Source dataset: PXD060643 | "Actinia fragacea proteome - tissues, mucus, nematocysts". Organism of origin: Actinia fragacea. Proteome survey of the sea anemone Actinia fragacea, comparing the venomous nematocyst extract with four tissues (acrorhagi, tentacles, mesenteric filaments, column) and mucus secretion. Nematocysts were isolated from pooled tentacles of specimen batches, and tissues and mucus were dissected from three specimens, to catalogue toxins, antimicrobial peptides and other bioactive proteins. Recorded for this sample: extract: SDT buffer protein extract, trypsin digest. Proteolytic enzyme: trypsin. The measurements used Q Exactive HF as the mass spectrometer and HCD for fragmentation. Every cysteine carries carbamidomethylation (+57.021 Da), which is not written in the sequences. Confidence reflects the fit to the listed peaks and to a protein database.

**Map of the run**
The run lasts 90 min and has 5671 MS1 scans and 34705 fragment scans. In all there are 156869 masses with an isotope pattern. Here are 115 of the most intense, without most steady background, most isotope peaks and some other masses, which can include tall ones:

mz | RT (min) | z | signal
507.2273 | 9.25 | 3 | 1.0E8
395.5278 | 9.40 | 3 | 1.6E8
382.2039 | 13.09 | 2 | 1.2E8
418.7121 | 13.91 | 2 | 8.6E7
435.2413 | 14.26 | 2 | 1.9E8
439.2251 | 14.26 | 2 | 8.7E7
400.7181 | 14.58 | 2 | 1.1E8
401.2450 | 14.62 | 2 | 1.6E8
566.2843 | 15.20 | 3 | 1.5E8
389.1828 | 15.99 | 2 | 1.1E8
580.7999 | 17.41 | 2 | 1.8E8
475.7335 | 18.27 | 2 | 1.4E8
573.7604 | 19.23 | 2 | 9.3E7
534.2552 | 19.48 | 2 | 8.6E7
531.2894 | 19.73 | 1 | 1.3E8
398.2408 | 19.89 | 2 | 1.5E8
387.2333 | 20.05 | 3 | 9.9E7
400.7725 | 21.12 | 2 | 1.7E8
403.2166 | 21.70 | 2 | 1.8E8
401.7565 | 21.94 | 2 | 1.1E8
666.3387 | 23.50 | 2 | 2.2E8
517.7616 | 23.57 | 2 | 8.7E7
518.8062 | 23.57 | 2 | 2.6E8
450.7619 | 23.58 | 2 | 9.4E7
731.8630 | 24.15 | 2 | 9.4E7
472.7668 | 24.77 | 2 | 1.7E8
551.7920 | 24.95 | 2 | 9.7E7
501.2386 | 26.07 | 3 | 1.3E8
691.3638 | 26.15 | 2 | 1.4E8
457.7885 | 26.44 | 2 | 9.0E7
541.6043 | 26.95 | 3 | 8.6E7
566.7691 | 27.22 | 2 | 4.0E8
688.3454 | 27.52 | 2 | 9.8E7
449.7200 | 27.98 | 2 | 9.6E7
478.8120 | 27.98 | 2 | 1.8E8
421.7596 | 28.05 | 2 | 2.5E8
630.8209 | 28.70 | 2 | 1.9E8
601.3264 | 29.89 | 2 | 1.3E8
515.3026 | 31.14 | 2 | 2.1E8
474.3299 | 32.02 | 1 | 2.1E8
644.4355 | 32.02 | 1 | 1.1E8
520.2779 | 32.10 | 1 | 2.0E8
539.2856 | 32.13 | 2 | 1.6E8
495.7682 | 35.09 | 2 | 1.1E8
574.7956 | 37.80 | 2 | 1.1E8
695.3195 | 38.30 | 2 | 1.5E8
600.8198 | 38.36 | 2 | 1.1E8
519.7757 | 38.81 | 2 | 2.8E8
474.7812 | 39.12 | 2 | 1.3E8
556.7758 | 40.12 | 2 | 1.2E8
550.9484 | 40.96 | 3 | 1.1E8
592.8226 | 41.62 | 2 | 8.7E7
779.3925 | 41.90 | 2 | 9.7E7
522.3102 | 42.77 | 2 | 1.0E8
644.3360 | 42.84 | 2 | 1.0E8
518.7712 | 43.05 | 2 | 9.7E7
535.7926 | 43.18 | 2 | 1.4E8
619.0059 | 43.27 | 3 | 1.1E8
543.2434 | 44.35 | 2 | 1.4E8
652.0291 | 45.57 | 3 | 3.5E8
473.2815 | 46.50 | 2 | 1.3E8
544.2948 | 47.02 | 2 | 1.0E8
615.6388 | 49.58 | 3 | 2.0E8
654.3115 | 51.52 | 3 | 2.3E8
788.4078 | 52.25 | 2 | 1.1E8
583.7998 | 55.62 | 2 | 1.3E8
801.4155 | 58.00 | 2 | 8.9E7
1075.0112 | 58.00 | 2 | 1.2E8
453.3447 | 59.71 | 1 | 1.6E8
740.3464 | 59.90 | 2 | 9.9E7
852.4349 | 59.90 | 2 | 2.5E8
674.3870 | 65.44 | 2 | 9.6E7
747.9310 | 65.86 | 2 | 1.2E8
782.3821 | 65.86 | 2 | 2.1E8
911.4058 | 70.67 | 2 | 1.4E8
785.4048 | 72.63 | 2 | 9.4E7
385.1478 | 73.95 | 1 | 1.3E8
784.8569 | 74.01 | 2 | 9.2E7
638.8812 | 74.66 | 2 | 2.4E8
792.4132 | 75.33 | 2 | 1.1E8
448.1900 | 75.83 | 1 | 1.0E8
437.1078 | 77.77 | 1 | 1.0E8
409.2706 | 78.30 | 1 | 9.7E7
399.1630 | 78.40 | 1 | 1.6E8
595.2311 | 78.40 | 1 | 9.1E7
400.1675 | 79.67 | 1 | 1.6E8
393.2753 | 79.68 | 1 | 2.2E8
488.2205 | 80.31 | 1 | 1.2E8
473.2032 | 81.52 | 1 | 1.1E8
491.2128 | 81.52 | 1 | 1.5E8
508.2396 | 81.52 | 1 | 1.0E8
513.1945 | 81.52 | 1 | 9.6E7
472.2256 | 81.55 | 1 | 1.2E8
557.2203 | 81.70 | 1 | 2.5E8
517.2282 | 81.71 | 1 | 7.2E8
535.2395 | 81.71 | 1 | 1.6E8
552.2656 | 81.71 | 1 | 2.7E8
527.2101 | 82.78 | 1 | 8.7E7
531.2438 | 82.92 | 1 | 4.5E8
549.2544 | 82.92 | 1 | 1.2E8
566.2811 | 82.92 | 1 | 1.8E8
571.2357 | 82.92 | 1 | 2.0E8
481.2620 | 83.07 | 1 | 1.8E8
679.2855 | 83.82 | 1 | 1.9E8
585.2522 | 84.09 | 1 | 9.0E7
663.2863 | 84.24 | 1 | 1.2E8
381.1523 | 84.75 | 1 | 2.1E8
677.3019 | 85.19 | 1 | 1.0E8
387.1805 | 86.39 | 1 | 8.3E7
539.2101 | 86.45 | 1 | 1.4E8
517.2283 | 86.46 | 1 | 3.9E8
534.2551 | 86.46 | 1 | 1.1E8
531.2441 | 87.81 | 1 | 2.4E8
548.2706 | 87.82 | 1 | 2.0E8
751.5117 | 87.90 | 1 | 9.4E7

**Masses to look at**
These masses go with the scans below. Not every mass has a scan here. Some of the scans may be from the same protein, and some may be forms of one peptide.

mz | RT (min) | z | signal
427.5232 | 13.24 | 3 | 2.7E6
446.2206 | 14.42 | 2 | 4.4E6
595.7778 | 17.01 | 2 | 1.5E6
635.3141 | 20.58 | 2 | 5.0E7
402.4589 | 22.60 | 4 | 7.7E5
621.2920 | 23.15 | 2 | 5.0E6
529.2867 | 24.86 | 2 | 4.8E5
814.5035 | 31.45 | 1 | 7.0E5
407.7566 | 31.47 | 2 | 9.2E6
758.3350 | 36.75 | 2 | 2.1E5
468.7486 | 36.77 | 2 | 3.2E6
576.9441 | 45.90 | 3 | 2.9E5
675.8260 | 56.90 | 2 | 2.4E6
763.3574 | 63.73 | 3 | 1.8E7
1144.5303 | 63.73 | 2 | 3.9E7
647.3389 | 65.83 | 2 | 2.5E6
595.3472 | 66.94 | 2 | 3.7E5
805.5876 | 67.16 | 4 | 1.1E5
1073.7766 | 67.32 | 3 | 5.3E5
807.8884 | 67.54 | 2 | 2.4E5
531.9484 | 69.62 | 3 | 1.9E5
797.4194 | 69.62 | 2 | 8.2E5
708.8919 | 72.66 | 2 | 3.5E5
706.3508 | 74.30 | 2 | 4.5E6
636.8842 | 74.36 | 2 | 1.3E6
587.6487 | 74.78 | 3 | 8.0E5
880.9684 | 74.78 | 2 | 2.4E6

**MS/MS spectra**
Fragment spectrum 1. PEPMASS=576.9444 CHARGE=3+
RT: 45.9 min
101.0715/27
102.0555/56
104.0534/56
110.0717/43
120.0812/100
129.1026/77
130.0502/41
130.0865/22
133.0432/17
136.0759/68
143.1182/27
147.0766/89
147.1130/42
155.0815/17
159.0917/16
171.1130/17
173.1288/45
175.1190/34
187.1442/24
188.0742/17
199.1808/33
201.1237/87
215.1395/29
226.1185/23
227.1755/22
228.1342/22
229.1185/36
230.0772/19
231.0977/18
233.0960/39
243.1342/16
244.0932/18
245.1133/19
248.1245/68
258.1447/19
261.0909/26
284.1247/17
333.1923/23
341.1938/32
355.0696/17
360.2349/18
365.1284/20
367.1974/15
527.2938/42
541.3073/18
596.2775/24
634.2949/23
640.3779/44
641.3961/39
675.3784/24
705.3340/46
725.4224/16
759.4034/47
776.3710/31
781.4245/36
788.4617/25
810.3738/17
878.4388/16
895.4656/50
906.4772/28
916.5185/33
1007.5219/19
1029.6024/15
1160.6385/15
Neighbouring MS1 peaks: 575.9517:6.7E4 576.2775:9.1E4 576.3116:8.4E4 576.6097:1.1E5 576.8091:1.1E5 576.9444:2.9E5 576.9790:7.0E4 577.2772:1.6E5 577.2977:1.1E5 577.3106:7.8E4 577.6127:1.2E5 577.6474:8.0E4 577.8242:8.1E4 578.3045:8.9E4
Labelled peaks: y1-H2O 129.1026, M immonium 104.0534, E immonium 102.0555, y6 640.3779, H immonium 110.0717, y1 147.1130, y5 527.2938, a2 233.0960, y3 341.1938, b2 261.0909, y1-NH3 130.0865
Suggested sequence: MEELDADDGLLSVHGK
Match confidence: 0.90
Protein: Copine-3 (LOC116306838, A0A6P8J042, Actinia tenebrosa)

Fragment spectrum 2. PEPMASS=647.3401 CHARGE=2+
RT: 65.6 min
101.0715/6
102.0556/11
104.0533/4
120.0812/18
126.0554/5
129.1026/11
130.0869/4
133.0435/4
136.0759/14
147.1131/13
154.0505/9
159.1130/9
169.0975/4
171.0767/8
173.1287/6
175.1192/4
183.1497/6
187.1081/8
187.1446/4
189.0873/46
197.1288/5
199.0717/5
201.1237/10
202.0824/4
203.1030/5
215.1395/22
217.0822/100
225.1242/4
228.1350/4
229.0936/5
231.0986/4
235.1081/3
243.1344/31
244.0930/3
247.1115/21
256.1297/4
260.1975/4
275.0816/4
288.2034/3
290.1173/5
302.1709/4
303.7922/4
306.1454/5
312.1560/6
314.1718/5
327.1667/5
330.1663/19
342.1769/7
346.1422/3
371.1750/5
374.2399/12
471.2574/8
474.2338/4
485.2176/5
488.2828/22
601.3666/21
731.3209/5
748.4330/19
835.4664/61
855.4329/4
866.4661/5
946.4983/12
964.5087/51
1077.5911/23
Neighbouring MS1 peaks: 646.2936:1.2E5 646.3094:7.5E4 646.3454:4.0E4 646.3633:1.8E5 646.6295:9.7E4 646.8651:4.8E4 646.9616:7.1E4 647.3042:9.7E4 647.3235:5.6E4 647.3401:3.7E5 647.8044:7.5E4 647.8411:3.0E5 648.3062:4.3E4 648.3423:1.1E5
Labelled peaks: b2 217.0822, y7 835.4664, y8 964.5087, a2 189.0873, int. EI 243.1344, y9 1077.5911, int. EI-CO 215.1395, y4 488.2828, y5 601.3666, b3 330.1663, y6 748.4330, F immonium 120.0812, y1 147.1131, y8-H2O 946.4983, y3 374.2399, y1-H2O 129.1026, E immonium 102.0556, y4-NH3 471.2574, int. LNN 342.1769, b3-H2O 312.1560, int. NN 229.0936, b2-H2O 199.0717, int. LN 228.1350, y2 260.1975, int. EI-H2O 225.1242, y1-NH3 130.0869, a3 302.1709, int. SF 235.1081
Suggested sequence: SEIESFLNNLK
Match confidence: 0.99
Protein: Uncharacterized protein LOC116288498 isoform X1 (LOC116288498, A0A6P8HF14, Actinia tenebrosa)

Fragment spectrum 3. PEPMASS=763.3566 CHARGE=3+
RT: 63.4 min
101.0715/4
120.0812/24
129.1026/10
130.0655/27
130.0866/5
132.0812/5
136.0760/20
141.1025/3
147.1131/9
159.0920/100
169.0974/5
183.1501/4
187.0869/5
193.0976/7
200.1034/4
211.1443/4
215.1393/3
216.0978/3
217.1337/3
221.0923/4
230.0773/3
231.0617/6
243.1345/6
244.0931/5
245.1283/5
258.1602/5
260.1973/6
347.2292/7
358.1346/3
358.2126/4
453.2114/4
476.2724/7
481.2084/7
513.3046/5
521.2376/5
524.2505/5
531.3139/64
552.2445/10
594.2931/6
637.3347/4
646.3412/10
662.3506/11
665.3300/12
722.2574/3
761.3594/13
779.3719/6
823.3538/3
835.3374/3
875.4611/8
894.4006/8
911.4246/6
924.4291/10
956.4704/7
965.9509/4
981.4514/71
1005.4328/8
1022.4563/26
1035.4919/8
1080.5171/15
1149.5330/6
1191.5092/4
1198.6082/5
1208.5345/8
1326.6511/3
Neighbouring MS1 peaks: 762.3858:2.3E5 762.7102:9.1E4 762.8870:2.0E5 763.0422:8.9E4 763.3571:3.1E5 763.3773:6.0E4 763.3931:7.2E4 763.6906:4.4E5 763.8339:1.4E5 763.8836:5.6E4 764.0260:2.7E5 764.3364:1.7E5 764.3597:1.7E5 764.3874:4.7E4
Labelled peaks: none
Suggested sequence: no reliable match

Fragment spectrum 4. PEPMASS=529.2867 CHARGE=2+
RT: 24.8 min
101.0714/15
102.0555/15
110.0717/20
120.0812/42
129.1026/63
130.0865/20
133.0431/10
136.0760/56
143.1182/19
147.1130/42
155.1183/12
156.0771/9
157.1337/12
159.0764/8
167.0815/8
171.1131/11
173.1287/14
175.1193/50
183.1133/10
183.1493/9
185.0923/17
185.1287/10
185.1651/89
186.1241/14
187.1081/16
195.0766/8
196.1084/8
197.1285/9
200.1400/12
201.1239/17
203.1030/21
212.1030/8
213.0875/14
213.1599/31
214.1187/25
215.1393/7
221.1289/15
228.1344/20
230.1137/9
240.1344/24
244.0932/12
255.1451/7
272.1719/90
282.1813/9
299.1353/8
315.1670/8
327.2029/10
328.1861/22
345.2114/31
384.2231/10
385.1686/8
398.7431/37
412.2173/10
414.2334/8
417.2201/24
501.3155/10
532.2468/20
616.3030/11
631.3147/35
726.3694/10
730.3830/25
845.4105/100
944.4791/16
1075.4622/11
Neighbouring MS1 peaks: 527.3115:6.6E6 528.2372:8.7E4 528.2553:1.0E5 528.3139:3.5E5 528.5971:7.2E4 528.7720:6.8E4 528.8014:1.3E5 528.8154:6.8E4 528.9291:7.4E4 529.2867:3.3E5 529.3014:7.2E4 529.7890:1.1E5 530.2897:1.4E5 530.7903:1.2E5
Labelled peaks: y7 845.4105, a2 185.1651, y1 175.1193, y5 631.3147, b2 213.1599, y6 730.3830, y3 417.2201, b3 328.1861, y4 532.2468, y8 944.4791, Q immonium 101.0714
Suggested sequence: IVDVVDQNR
Match confidence: 0.99
Protein: Large ribosomal subunit protein eL14 (LOC116297418, A0A6P8I8S8, Actinia tenebrosa)

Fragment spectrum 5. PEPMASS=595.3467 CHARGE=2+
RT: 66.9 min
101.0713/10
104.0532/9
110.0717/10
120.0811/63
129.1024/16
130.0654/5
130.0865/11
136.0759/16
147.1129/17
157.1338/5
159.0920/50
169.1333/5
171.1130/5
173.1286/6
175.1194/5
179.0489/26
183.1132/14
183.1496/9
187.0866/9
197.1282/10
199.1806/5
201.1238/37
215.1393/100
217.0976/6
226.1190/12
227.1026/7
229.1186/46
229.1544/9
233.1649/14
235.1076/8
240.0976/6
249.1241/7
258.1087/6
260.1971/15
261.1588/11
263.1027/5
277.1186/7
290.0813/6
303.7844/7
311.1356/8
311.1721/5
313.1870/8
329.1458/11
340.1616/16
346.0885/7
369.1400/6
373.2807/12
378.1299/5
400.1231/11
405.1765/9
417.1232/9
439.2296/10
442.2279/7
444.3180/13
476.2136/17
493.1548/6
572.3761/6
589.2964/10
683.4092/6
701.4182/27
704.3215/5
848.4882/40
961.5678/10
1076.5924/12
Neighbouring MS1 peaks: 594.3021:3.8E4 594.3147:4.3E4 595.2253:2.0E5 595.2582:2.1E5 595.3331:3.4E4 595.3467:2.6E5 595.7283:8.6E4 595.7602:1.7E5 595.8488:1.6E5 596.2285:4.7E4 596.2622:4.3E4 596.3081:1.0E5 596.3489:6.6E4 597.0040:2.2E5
Labelled peaks: F immonium 120.0811, b2 229.1186, y7 848.4882, a2 201.1238, y6 701.4182, int. FEQA 476.2136, y1 147.1129, y1-H2O 129.1024, y2 260.1971, y4 444.3180, y9 1076.5924, y3 373.2807, int. EQA 329.1458, y1-NH3 130.0865, y8 961.5678, Q immonium 101.0713, int. FEQ 405.1765, int. QAI 313.1870, int. EQA-H2O 311.1356, int. EQAI 442.2279, y5 572.3761, y6-H2O 683.4092
Suggested sequence: LDIFEQAILK
Match confidence: 0.99
Protein: 26S proteasome non-ATPase regulatory subunit 1 (LOC116295565, A0A6P8I2Z3, Actinia tenebrosa)

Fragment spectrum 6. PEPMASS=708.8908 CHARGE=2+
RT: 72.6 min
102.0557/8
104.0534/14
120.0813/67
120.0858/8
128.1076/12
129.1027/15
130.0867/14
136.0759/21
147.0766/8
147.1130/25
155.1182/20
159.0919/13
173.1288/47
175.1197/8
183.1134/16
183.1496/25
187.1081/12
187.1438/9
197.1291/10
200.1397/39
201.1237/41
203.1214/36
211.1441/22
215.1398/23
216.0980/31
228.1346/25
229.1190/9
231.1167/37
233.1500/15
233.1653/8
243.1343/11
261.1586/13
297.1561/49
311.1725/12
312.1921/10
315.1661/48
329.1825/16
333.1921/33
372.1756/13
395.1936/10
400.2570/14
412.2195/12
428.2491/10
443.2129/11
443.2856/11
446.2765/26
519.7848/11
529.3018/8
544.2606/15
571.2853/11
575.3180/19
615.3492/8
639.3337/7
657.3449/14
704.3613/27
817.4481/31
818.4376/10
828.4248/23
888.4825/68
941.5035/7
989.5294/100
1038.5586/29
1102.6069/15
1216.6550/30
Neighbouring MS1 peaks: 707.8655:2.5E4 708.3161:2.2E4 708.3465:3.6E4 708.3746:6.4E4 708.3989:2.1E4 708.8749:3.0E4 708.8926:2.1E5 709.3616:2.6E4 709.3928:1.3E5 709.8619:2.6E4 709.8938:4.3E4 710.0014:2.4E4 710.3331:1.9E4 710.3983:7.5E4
Labelled peaks: none
Suggested sequence: unassigned

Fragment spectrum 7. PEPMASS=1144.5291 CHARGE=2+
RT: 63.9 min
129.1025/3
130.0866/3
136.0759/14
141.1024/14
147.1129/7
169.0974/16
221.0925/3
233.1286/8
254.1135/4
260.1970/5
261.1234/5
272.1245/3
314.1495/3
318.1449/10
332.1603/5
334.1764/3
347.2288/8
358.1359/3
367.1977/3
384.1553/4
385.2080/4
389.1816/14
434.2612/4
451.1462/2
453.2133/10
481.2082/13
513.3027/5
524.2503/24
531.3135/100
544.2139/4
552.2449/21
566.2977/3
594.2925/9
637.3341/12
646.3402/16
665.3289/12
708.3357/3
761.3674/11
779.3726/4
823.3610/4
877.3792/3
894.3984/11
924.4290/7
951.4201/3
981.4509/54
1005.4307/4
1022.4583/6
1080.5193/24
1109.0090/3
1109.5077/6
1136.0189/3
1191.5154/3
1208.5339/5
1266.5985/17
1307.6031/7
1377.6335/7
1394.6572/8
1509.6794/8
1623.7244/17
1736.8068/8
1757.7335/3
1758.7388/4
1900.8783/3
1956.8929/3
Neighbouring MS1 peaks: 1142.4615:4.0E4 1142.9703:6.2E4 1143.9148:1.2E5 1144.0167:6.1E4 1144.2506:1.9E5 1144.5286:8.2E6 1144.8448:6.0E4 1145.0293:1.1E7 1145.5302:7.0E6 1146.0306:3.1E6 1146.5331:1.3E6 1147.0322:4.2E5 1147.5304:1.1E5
Labelled peaks: none
Suggested sequence: unidentified

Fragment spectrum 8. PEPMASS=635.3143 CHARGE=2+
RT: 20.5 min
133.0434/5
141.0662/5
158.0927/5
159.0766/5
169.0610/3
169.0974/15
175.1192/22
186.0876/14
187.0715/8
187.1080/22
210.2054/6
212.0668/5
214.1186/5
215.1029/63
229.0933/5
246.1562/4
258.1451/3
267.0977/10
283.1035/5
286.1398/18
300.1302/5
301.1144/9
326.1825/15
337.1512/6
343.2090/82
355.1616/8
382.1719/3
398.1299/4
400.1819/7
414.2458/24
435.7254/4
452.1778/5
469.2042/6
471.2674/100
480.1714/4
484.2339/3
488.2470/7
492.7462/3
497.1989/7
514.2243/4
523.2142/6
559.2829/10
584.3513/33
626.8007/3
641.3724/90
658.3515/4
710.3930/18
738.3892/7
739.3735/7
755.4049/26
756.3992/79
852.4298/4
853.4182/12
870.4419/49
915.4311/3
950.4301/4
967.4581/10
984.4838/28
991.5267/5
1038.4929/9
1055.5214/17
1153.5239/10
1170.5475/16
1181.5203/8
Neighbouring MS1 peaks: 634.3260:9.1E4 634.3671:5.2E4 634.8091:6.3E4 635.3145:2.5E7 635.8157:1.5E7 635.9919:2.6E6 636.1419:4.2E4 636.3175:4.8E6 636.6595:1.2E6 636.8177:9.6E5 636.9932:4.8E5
Labelled peaks: none
Suggested sequence: no reliable match

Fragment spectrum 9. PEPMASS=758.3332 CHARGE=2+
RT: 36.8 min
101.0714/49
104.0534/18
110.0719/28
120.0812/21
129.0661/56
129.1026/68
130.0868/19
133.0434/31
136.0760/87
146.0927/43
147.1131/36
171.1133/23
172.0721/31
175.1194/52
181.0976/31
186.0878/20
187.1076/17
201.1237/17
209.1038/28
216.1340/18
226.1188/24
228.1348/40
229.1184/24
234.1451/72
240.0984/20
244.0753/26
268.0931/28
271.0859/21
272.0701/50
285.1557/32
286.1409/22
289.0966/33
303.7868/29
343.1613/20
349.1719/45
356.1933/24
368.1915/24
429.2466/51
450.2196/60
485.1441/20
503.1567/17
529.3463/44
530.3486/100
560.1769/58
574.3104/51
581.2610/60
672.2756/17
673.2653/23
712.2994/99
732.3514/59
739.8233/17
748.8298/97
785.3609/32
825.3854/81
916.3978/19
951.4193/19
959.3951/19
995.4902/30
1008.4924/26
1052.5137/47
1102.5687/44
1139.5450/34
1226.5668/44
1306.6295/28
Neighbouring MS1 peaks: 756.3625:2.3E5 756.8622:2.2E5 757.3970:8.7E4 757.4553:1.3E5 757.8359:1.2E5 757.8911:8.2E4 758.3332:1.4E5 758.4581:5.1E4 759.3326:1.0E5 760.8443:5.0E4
Labelled peaks: y6 712.2994, precursor-H2O(2+) 748.8298, y7 825.3854, y2 234.1451, y1-H2O 129.1026, y4 450.2196, y5 581.2610, b6-NH3 560.1769, b2-NH3 272.0701, a1 101.0714, y10 1052.5137, y3 349.1719, y12 1226.5668, int. GGI 228.1348, y1 147.1131, y11 1139.5450, b2 289.0966, b8-H2O 785.3609, C(cam) immonium 133.0434, y9 995.4902, int. GI 171.1133, b7-NH3 673.2653, b2-H2O 271.0859, b9-H2O 916.3978, y1-NH3 130.0868, M immonium 104.0534, y2-H2O 216.1340, b7-H2O 672.2756, b5-NH3 503.1567
Suggested sequence: QCSSGGIIMMTDSK isolated at M+1
Match confidence: 0.90
Protein: 26S proteasome non-ATPase regulatory subunit 1 (LOC116295565, A0A6P8I2Z3, Actinia tenebrosa)

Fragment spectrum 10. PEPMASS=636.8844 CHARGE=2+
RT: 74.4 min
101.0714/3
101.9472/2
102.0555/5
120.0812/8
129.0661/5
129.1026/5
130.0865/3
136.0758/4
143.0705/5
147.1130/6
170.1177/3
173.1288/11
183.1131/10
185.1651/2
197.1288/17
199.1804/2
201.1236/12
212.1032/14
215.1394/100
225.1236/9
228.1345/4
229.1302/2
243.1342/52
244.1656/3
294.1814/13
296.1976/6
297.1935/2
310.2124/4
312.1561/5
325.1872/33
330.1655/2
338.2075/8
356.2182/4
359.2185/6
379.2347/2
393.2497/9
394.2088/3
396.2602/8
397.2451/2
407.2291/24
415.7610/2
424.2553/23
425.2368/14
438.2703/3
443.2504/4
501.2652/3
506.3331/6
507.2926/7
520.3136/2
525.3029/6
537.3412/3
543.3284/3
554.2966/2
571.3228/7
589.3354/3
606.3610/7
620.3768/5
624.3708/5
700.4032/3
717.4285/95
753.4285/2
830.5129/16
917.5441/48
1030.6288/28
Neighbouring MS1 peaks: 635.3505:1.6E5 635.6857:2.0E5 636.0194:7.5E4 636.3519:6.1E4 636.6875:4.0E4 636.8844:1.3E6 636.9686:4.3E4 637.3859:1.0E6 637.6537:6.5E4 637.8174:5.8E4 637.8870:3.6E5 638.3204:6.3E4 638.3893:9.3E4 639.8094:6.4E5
Labelled peaks: a2 215.1394, y6 717.4285, b2 243.1342, y8 917.5441, int. LPN 325.1872, y9 1030.6288, int. PNLV 424.2553, y7 830.5129, b4-H2O 425.2368, int. PN 212.1032, y2 294.1814, int. IS 201.1236, int. IS-CO 173.1288, int. IS-H2O 183.1131, b2-H2O 225.1236, y3 393.2497, b3-H2O 338.2075, F immonium 120.0812, int. PNLVF 571.3228, y6(2+) 359.2185, y1 147.1130, y4 506.3331, y5 620.3768, y1-H2O 129.1026, a1 102.0555, b3 356.2182, b4 443.2504, int. NL 228.1345, int. LPNL 438.2703, y1-NH3 130.0865, y6-NH3 700.4032, y7(2+) 415.7610
Suggested sequence: EIISLPNLVFK
Match confidence: 0.99
Protein: Uncharacterized protein LOC116290248 (LOC116290248, A0A6P8HKI2, Actinia tenebrosa)

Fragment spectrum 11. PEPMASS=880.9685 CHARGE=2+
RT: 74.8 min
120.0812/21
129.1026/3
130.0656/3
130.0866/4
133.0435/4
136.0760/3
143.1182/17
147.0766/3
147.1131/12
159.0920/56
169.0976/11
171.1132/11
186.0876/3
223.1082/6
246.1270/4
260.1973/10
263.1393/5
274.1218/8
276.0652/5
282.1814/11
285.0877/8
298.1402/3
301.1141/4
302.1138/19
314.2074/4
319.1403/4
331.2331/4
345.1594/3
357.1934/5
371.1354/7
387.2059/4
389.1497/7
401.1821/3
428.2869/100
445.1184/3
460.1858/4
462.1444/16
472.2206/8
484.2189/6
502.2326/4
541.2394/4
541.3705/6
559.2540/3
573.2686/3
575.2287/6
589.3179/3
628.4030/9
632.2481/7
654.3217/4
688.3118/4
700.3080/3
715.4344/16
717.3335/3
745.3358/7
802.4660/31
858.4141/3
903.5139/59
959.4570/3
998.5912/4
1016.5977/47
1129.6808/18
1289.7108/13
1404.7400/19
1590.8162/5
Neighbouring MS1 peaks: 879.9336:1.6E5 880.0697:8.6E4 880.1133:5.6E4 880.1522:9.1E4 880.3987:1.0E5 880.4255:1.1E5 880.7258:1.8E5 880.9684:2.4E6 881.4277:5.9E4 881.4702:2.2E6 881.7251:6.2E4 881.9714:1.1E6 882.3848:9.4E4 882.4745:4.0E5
Labelled peaks: y4 428.2869, y9 903.5139, W immonium 159.0920, y10 1016.5977, y8 802.4660, int. WD 302.1138, y13 1404.7400, y11 1129.6808, a2 143.1182, int. WDC 462.1444, y7 715.4344, y12 1289.7108, y1 147.1131, b2 171.1132, int. PA 169.0976, int. LPA 282.1814, y2 260.1973, y6 628.4030, int. CL 274.1218, b4 472.2206, int. DCL 389.1497, b5 632.2481, b6 745.3358, int. WDCL 575.2287, y5 541.3705, y14 1590.8162, int. DC 276.0652, b3 357.1934, int. CL-CO 246.1270, y3 331.2331, C(cam) immonium 133.0435, int. CLL 387.2059, y10-H2O 998.5912, int. DCLL 502.2326, y3-NH3 314.2074, y1-NH3 130.0866, int. VWD 401.1821, y1-H2O 129.1026, b7 858.4141, a6 717.3335, b8 959.4570
Suggested sequence: AVWDCLLTSSSLPAIK
Match confidence: 0.99
Protein: Counting factor 60-like (LOC116299823, A0A6P8I8L1, Actinia tenebrosa)

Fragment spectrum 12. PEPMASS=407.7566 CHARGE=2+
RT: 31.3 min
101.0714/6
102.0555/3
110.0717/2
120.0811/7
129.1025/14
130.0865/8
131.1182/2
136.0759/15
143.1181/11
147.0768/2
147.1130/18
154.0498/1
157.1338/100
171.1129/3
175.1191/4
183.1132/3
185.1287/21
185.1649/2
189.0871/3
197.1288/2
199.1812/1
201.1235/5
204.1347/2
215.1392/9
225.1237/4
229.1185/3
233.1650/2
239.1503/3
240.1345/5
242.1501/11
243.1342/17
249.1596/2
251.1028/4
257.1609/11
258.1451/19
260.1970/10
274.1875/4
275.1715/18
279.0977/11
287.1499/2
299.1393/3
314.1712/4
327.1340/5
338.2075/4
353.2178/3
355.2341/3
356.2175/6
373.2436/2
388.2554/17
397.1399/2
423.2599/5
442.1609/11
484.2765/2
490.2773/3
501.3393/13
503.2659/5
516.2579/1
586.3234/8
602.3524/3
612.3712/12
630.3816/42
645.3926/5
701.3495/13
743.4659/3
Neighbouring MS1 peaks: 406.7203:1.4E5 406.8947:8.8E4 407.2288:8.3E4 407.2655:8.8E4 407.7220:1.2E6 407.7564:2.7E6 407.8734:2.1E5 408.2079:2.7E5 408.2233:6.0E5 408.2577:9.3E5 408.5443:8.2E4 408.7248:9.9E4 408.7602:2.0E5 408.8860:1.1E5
Labelled peaks: a2 157.1338, y5 630.3816, b2 185.1287, y2-NH3 258.1451, y2 275.1715, y1 147.1130, y3 388.2554, int. IE 243.1342, y1-H2O 129.1025, y4 501.3393, y5-H2O 612.3712, y2-H2O 257.1609, int. LQ 242.1501, int. IE-CO 215.1392, y1-NH3 130.0865, int. IEL 356.2175, Q immonium 101.0714, int. IEL-H2O 338.2075, b3 314.1712, int. IE-H2O 225.1237, int. LLQ 355.2341, y6 743.4659, E immonium 102.0555, int. ELLQ 484.2765
Suggested sequence: AIELLQK
Match confidence: 0.98
Protein: Protein lin-7 homolog (LOC116293840, A0A6P8HQ15, Actinia tenebrosa)

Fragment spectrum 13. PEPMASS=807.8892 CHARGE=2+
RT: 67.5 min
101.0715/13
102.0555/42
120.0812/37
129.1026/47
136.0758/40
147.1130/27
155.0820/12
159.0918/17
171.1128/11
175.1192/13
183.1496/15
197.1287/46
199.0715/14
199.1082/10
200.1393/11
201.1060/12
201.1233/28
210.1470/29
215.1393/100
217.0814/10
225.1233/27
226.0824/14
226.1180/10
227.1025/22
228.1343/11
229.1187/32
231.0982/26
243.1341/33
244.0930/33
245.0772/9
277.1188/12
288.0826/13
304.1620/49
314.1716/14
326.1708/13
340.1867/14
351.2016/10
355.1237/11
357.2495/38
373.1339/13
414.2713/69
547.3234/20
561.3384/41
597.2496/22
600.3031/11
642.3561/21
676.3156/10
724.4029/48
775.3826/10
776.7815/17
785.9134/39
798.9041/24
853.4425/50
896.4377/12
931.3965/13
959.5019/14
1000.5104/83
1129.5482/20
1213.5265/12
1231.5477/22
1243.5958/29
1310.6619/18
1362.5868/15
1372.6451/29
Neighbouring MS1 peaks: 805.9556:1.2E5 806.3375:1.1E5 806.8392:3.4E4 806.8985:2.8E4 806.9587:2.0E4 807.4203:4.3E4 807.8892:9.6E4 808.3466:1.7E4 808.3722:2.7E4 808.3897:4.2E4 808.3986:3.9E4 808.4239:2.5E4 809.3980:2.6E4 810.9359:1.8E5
Labelled peaks: a2 215.1393, y8 1000.5104, y4 414.2713, y7 853.4425, y6 724.4029, y1-H2O 129.1026, a1 102.0555, y5 561.3384, Y immonium 136.0758, y3 357.2495, F immonium 120.0812, int. EN 244.0930, b2 243.1341, y10 1243.5958, y11 1372.6451, b2-H2O 225.1233, y1 147.1130, b5-H2O 597.2496, y9 1129.5482, int. EN-H2O 226.0824, int. ENE 373.1339, int. EF 277.1188, int. GP 155.0820, int. ENE-H2O 355.1237
Suggested sequence: ELENEFEYFGPLK
Match confidence: 0.99
Protein: Serine/arginine-rich splicing factor 7-like (LOC116302679, A0A6P8IND4, Actinia tenebrosa)

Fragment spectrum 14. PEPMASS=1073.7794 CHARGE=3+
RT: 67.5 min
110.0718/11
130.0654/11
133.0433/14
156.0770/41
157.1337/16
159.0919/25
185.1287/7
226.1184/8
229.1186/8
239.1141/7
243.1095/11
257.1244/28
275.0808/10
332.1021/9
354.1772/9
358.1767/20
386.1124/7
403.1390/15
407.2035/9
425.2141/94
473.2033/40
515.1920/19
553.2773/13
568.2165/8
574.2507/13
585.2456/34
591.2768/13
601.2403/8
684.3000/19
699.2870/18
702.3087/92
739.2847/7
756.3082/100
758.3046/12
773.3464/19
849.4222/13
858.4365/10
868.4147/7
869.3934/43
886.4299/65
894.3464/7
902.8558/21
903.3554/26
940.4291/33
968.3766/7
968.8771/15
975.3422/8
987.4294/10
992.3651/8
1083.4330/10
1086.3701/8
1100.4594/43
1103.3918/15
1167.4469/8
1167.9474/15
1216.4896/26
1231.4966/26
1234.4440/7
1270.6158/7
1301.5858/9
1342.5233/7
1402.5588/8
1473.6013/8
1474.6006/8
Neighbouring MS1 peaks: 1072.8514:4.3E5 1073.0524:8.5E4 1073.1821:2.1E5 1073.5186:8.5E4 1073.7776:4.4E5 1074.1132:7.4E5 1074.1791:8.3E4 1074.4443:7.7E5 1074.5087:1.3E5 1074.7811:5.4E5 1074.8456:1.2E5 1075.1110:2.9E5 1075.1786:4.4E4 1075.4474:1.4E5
Labelled peaks: y7 756.3082, y4 425.2141, int. PPYDTQ 702.3087, b8 886.4299, y10 1100.4594, y8 869.3934, y1 156.0770, int. PPYD 473.2033, y5 585.2456, y9 940.4291, y2 257.1244, y11 1231.4966, W immonium 159.0919, int. PPY 358.1767, int. PGMND 515.1920, y6 699.2870, a2 157.1337, int. CNQ 403.1390, y20(2+) M+1 1167.9474, C(cam) immonium 133.0433, int. PPYDT 574.2507, int. NQ 243.1095, H immonium 110.0718, int. CN 275.0808, y10-NH3 1083.4330, a8 858.4365, y4-H2O 407.2035, int. GNC 332.1021, y13 M+1 1474.6006, y20(2+) 1167.4469, int. QP 226.1184, y13 1473.6013, y2-H2O 239.1141, b2 185.1287, y7-NH3 739.2847, b8-H2O 868.4147, y12-NH3 1342.5233
Suggested sequence: AIPPYDTQPGMNDWCNQMCALGNCPATH
Match confidence: 0.90
Protein: Acidic mammalian chitinase-like (LOC116307680, A0A6P8J1N3, Actinia tenebrosa)

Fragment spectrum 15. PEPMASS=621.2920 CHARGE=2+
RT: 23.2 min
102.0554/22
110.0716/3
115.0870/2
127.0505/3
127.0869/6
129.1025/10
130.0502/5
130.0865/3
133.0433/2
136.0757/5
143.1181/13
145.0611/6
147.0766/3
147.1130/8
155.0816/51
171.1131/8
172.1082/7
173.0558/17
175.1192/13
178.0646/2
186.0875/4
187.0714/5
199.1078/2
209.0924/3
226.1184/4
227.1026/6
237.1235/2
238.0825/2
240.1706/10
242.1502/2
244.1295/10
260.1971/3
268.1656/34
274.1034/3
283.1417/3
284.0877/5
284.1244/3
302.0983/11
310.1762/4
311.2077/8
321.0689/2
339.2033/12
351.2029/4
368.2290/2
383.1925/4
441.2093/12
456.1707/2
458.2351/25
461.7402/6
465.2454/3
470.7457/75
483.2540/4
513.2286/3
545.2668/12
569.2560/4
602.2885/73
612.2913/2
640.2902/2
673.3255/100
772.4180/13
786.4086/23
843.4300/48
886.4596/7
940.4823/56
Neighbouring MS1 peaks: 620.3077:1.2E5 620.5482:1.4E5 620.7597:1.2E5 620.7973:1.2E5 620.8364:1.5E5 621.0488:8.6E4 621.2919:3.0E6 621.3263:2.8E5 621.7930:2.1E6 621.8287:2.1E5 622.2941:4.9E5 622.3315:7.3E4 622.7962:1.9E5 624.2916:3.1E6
Labelled peaks: y7 673.3255, y10(2+) 470.7457, y6 602.2885, y10 940.4823, int. PG 155.0816, y9 843.4300, int. PGL 268.1656, y4 458.2351, y8 786.4086, E immonium 102.0554, b2 173.0558, int. GL-CO 143.1181, y1 175.1192, int. PGLA 339.2033, y5 545.2668, y4-NH3 441.2093, b3 302.0983, int. GL 171.1131, int. PG-CO 127.0869, y10-H2O(2+) 461.7402, int. EP 227.1026, a2 145.0611, int. GE 187.0714, b3-H2O 284.0877, b6 569.2560, int. PGLAGS 483.2540, int. EP-H2O 209.0924, a3 274.1034, int. GEP 284.1244, precursor-H2O(2+) 612.2913, int. EP-CO 199.1078, b5 456.1707, int. GLA 242.1502, b7 640.2902
Suggested sequence: DGEPGLAGSPGER
Match confidence: 0.99
Protein: Collagen alpha-1(II) chain-like isoform X1 (LOC116304474, A0A6P8IT22, Actinia tenebrosa)

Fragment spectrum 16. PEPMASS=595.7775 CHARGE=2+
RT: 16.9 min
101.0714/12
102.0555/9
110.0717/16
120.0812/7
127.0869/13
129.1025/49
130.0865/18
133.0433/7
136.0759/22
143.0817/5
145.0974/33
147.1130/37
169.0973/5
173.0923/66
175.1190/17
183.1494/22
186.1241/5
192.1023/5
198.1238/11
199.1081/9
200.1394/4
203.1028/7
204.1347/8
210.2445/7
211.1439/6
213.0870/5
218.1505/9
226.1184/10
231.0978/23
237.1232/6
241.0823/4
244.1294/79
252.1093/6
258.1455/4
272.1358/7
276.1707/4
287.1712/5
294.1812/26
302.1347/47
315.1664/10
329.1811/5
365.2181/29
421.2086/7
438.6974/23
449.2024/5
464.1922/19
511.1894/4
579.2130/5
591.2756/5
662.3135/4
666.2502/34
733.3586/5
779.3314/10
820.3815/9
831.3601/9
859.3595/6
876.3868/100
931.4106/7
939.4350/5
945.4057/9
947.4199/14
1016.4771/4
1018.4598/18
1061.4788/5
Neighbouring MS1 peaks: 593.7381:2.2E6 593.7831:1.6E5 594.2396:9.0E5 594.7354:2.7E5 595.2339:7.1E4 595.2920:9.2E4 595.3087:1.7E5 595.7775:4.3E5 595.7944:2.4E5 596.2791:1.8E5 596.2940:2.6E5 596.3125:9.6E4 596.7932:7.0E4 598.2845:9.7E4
Labelled peaks: y7 876.3868, b3 244.1294, b2 173.0923, y5 666.2502, a2 145.0974, y7(2+) 438.6974, int. PI-CO 183.1494, y3 464.1922, y9 1018.4598, y1 175.1190, y8 947.4199, b3-H2O 226.1184, y6 779.3314, b4 315.1664, E immonium 102.0555, C(cam) immonium 133.0433, y7-NH3 859.3595, int. PI 211.1439, a4 287.1712, int. AA 143.0817, int. AP 169.0973, y4 579.2130
Suggested sequence: TAAAPISDCER
Match confidence: 0.99
Protein: Uncharacterized protein LOC116294269 (LOC116294269, A0A6P8HYE6, Actinia tenebrosa)

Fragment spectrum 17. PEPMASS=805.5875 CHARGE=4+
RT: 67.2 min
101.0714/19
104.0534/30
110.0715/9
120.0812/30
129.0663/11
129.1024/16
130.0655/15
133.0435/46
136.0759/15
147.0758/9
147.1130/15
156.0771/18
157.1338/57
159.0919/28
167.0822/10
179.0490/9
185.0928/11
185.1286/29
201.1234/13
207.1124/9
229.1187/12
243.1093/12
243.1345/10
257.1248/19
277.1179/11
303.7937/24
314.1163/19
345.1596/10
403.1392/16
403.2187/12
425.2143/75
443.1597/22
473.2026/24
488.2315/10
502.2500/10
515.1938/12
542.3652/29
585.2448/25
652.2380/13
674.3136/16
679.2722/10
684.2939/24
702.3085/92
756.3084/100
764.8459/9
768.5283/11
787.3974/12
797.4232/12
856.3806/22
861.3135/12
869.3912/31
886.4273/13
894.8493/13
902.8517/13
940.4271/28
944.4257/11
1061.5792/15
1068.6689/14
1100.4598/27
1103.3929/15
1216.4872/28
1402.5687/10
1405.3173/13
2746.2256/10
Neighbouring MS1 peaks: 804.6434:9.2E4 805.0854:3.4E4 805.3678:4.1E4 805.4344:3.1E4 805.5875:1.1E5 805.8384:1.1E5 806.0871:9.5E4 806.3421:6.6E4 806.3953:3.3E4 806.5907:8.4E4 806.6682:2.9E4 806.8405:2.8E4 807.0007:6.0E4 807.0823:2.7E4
Same neutral mass as scan 14, at another charge and at about the same time. Shared peaks include scan 14's y1, y2, y4, y5, y7, y8, y9 and y10.
Labelled peaks: y7 756.3084, int. PPYDTQ 702.3085, y4 425.2143, a2 157.1338, C(cam) immonium 133.0435, y8 869.3912, M immonium 104.0534, b2 185.1286, W immonium 159.0919, y9 940.4271, y10 1100.4598, y5 585.2448, int. PPYD 473.2026, Q immonium 101.0714, y2 257.1248, y1 156.0771, int. CNQ 403.1392, Y immonium 136.0759, b8 886.4273, int. PGMND 515.1938, y2(2+) 129.0663, int. CAL 345.1596, H immonium 110.0715
Suggested sequence: AIPPYDTQPGMNDWCNQMCALGNCPATH
Match confidence: 0.90
Protein: Acidic mammalian chitinase-like (LOC116307680, A0A6P8J1N3, Actinia tenebrosa)

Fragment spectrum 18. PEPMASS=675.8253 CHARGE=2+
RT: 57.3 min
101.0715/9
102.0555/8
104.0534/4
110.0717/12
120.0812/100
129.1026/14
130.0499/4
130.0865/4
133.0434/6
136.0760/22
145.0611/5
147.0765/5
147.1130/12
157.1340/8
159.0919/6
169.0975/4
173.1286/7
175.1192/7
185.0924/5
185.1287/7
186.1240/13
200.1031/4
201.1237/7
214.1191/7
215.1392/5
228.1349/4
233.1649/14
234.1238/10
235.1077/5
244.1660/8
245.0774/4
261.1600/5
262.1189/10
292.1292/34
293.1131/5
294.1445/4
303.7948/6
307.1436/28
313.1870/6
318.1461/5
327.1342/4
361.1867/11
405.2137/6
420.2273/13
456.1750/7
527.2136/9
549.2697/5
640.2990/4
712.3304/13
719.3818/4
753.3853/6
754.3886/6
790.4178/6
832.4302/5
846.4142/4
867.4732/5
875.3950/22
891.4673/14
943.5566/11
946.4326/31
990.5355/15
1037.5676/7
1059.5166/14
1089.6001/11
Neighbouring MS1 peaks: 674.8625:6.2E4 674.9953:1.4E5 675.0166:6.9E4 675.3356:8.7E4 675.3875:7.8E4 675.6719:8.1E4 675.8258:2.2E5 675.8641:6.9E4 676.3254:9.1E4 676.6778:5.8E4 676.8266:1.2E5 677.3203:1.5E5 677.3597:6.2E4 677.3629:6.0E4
Labelled peaks: F immonium 120.0812, b3 292.1292, y7 946.4326, y2 307.1436, Y immonium 136.0760, y6 875.3950, int. FL-CO 233.1649, y1-H2O 129.1026, y8 1059.5166, y3 420.2273, y5 712.3304, y1 147.1130, int. AYYE 527.2136, E immonium 102.0555, int. LA-CO 157.1340, int. LA 185.1287, int. YYE 456.1750, C(cam) immonium 133.0434, b4 405.2137, int. FL 261.1600, y4 549.2697, int. AY 235.1077, int. YE 293.1131, b2 145.0611, y1-NH3 130.0865, int. YY 327.1342
Suggested sequence: SGFLAYYEICK
Match confidence: 0.99
Protein: Acidic mammalian chitinase-like (LOC116307680, A0A6P8J1N3, Actinia tenebrosa)

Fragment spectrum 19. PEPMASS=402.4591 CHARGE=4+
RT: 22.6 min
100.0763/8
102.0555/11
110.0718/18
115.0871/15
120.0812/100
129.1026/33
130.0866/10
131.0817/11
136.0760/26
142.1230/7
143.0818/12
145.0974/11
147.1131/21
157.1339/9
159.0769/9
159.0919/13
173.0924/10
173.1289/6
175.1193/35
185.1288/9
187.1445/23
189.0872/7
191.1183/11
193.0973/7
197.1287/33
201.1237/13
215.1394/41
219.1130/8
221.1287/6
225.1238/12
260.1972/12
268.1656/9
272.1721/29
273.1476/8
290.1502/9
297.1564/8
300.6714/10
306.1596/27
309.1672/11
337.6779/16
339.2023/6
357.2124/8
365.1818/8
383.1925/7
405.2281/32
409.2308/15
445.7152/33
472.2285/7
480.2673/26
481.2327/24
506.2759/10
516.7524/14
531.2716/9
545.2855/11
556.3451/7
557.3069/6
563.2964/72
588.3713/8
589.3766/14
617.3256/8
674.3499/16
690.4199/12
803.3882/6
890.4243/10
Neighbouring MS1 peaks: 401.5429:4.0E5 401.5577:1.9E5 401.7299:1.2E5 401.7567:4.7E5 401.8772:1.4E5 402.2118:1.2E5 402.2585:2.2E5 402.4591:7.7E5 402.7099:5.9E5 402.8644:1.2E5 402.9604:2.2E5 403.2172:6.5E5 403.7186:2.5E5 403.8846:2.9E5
Labelled peaks: F immonium 120.0812, y1 175.1193, y8(2+) 445.7152, y2 272.1721, y4 480.2673, y9(2+) 481.2327, H immonium 110.0718, y6 674.3499, y6(2+) 337.6779, y3 409.2308, y10(2+) 516.7524, E immonium 102.0555, a2 145.0974, y5(2+) 309.1672, b2 173.0924, y8 890.4243, int. AAF 290.1502, b3-H2O 268.1656, y5 617.3256, b4 357.2124, y9-H2O(2+) 472.2285, b6-H2O 557.3069, y7 803.3882, b4-H2O 339.2023
Suggested sequence: ATIAAFAASEGHAHPR
Match confidence: 0.99
Protein: Protein lin-7 homolog (LOC116293840, A0A6P8HQ15, Actinia tenebrosa)

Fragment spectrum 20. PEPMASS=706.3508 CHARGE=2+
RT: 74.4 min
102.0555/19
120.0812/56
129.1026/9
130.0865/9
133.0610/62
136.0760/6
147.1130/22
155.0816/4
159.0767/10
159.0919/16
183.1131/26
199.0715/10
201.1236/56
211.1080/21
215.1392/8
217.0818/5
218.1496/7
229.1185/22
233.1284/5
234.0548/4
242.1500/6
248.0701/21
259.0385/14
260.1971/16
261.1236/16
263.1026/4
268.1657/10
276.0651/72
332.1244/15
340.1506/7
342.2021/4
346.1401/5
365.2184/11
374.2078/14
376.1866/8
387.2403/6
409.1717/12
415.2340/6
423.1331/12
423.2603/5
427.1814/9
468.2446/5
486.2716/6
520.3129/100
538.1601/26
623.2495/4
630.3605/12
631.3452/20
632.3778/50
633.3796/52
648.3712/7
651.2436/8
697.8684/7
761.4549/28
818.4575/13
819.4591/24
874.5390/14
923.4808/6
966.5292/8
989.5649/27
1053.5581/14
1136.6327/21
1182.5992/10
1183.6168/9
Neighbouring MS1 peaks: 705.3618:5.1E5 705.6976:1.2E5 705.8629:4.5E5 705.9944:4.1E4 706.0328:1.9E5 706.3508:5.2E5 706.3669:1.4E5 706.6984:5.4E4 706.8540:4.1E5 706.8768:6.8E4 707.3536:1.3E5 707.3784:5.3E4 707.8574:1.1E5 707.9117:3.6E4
Labelled peaks: none
Suggested sequence: not identified

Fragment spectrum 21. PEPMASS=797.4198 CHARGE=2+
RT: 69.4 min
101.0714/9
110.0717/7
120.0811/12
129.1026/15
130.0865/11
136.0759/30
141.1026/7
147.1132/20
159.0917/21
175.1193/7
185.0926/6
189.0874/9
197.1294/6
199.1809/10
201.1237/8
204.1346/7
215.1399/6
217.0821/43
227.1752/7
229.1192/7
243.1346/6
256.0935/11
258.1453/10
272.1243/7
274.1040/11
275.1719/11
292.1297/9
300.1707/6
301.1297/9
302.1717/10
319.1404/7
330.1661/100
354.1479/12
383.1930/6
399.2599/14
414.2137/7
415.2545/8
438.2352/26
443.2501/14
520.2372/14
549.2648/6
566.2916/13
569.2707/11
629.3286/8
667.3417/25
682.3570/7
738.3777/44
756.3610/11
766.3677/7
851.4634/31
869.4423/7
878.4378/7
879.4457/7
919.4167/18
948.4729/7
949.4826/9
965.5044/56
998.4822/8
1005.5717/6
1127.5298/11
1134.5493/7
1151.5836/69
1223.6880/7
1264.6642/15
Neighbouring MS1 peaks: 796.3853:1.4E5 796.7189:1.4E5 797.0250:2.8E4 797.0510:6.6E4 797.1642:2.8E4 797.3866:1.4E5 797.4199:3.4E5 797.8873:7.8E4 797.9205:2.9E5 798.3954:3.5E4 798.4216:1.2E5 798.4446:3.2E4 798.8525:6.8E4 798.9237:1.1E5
Labelled peaks: b3 330.1661, y9 1151.5836, y8 965.5044, y6 738.3777, y7 851.4634, Y immonium 136.0759, y3 438.2352, y5 667.3417, W immonium 159.0917, y1 147.1132, y10 1264.6642, y1-H2O 129.1026, b4 443.2501, y4 566.2916, y1-NH3 130.0865, y2 275.1719, y2-NH3 258.1453, a3 302.1717, int. QY 292.1297, Q immonium 101.0714, int. WN 301.1297, b5 629.3286, a4 415.2545, int. EV-CO 201.1237, int. LWN 414.2137, int. EV 229.1192, y8-NH3 948.4729, y9-NH3 1134.5493, y4-NH3 549.2648, int. LW 300.1707
Suggested sequence: TEVLWNLATQYQK
Match confidence: 0.99
Protein: Uncharacterized protein LOC116288498 isoform X1 (LOC116288498, A0A6P8HF14, Actinia tenebrosa)

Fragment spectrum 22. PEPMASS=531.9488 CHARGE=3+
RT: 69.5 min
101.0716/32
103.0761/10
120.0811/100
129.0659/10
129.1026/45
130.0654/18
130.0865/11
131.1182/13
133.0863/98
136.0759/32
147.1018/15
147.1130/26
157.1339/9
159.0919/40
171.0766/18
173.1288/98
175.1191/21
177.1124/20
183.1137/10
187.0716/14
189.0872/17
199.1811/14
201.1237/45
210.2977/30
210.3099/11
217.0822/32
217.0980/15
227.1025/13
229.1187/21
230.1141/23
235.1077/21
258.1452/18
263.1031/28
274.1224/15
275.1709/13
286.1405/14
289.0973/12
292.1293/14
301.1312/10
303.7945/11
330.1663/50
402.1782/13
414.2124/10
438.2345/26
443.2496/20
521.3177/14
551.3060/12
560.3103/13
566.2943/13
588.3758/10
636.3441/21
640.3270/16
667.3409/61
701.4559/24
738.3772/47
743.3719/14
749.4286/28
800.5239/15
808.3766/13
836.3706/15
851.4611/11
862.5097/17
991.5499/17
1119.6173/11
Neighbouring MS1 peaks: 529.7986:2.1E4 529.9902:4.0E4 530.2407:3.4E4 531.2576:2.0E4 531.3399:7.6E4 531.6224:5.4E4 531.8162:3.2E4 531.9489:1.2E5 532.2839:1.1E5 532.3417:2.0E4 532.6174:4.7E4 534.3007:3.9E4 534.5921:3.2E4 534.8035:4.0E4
Same neutral mass as scan 21, at another charge and at about the same time. The peaks in common include scan 21's b4, y1, y2, y3, y4, y5, y6 and y7.
Labelled peaks: y5 667.3409, b3 330.1663, y6 738.3772, y1-H2O 129.1026, W immonium 159.0919, Q immonium 101.0716, Y immonium 136.0759, y1 147.1130, y3 438.2345, b4 443.2496, y2-NH3 258.1452, b6 743.3719, y4 566.2943, y2 275.1709, y1-NH3 130.0865, y7 851.4611, int. LWN 414.2124
Suggested sequence: TEVLWNLATQYQK
Match confidence: 0.80
Runners-up: TVELWNLATQYQK (prob. 0.15)
Protein: Uncharacterized protein LOC116288498 isoform X1 (LOC116288498, A0A6P8HF14, Actinia tenebrosa), if the peptide is right

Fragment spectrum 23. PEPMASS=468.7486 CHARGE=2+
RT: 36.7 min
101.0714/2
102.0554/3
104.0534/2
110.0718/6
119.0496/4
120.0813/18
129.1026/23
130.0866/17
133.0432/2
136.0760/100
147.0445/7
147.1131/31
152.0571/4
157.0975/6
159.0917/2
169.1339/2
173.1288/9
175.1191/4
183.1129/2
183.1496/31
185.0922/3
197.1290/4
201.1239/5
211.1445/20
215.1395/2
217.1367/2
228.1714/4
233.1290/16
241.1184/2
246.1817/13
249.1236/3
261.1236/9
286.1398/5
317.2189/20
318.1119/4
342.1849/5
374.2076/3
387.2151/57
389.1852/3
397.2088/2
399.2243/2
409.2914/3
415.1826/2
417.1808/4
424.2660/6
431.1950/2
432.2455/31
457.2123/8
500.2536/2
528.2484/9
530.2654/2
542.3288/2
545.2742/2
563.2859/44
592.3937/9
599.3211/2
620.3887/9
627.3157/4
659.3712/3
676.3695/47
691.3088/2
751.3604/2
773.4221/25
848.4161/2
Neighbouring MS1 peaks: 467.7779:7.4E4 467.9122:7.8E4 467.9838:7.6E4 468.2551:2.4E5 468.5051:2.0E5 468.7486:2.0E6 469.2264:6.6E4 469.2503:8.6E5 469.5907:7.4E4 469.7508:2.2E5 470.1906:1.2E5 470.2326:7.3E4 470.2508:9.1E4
Labelled peaks: Y immonium 136.0760, y7(2+) 387.2151, y6 676.3695, y5 563.2859, int. PL-CO 183.1496, y4 432.2455, y1 147.1131, y7 773.4221, y1-H2O 129.1026, y3 317.2189, int. PL 211.1445, y1-NH3 130.0866, a2 233.1290, y2 246.1817, b2 261.1236, int. PLMN[Deamidated]A 528.2484, int. PLMN[Deamidated] 457.2123, int. PLM 342.1849, int. N[Deamidated]AV 286.1398, int. PLMN[Deamidated]AV 627.3157, int. MN[Deamidated]A 318.1119, int. MN[Deamidated]AV 417.1808, y2-H2O 228.1714, b3 374.2076, M immonium 104.0534, int. LMN[Deamidated]A 431.1950, b6 691.3088
Suggested sequence: YPLMN[Deamidated]AVK
Match confidence: 0.99
Protein: Acidic mammalian chitinase-like (LOC116307680, A0A6P8J1N3, Actinia tenebrosa)

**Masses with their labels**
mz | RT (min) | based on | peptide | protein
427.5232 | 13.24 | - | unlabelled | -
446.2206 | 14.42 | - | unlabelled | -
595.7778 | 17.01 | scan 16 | TAAAPISDCER | Uncharacterized protein LOC116294269 (A0A6P8HYE6)
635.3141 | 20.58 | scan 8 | unlabelled | -
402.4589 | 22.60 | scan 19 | ATIAAFAASEGHAHPR | Protein lin-7 homolog (A0A6P8HQ15)
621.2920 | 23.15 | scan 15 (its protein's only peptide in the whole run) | DGEPGLAGSPGER | Collagen alpha-1(II) chain-like isoform X1 (A0A6P8IT22) (rests on one peptide)
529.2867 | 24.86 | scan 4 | IVDVVDQNR | Large ribosomal subunit protein eL14 (A0A6P8I8S8)
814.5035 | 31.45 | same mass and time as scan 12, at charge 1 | AIELLQK | Protein lin-7 homolog (A0A6P8HQ15)
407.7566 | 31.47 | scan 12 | AIELLQK | Protein lin-7 homolog (A0A6P8HQ15)
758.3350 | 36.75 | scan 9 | QCSSGGIIMMTDSK isolated at M+1 | 26S proteasome non-ATPase regulatory subunit 1 (A0A6P8I2Z3)
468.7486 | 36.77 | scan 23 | YPLMN[Deamidated]AVK | Acidic mammalian chitinase-like (A0A6P8J1N3)
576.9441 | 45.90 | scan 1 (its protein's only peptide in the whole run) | MEELDADDGLLSVHGK | Copine-3 (A0A6P8J042) (rests on one peptide)
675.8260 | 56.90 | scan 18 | SGFLAYYEICK | Acidic mammalian chitinase-like (A0A6P8J1N3)
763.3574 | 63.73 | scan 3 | unlabelled | -
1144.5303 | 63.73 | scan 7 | unlabelled | -
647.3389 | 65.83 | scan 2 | SEIESFLNNLK | Uncharacterized protein LOC116288498 isoform X1 (A0A6P8HF14)
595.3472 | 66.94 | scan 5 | LDIFEQAILK | 26S proteasome non-ATPase regulatory subunit 1 (A0A6P8I2Z3)
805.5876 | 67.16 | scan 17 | AIPPYDTQPGMNDWCNQMCALGNCPATH | Acidic mammalian chitinase-like (A0A6P8J1N3)
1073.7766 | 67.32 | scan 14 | AIPPYDTQPGMNDWCNQMCALGNCPATH | Acidic mammalian chitinase-like (A0A6P8J1N3)
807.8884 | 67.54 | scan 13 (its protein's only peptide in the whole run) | ELENEFEYFGPLK | Serine/arginine-rich splicing factor 7-like (A0A6P8IND4) (rests on one peptide)
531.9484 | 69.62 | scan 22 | TEVLWNLATQYQK (uncertain) | Uncharacterized protein LOC116288498 isoform X1 (A0A6P8HF14), if the peptide is right
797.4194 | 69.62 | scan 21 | TEVLWNLATQYQK | Uncharacterized protein LOC116288498 isoform X1 (A0A6P8HF14)
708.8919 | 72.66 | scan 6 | unlabelled | -
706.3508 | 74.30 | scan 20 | unlabelled | -
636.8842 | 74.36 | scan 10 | EIISLPNLVFK | Uncharacterized protein LOC116290248 (A0A6P8HKI2)
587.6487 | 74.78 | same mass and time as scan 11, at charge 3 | AVWDCLLTSSSLPAIK | Counting factor 60-like (A0A6P8I8L1)
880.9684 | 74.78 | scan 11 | AVWDCLLTSSSLPAIK | Counting factor 60-like (A0A6P8I8L1)

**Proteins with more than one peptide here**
- Scans 2 and 21: 2 peptides of Uncharacterized protein LOC116288498 isoform X1 (LOC116288498, A0A6P8HF14, Actinia tenebrosa). These scans cover residues 637-660 of its 781 residues. Scan 22 may belong here too.
- Scans 5 and 9: 2 peptides of 26S proteasome non-ATPase regulatory subunit 1 (LOC116295565, A0A6P8I2Z3, Actinia tenebrosa). These scans cover residues 162-171 and 972-985 of its 1023 residues.
- Scans 12 and 19: 2 peptides of Protein lin-7 homolog (LOC116293840, A0A6P8HQ15, Actinia tenebrosa). These scans cover residues 49-55 and 109-124 of its 226 residues.
- Scans 14, 17, 18 and 23: 3 peptides of Acidic mammalian chitinase-like (LOC116307680, A0A6P8J1N3, Actinia tenebrosa). These scans cover residues 296-306, 375-382 and 422-449 of its 453 residues.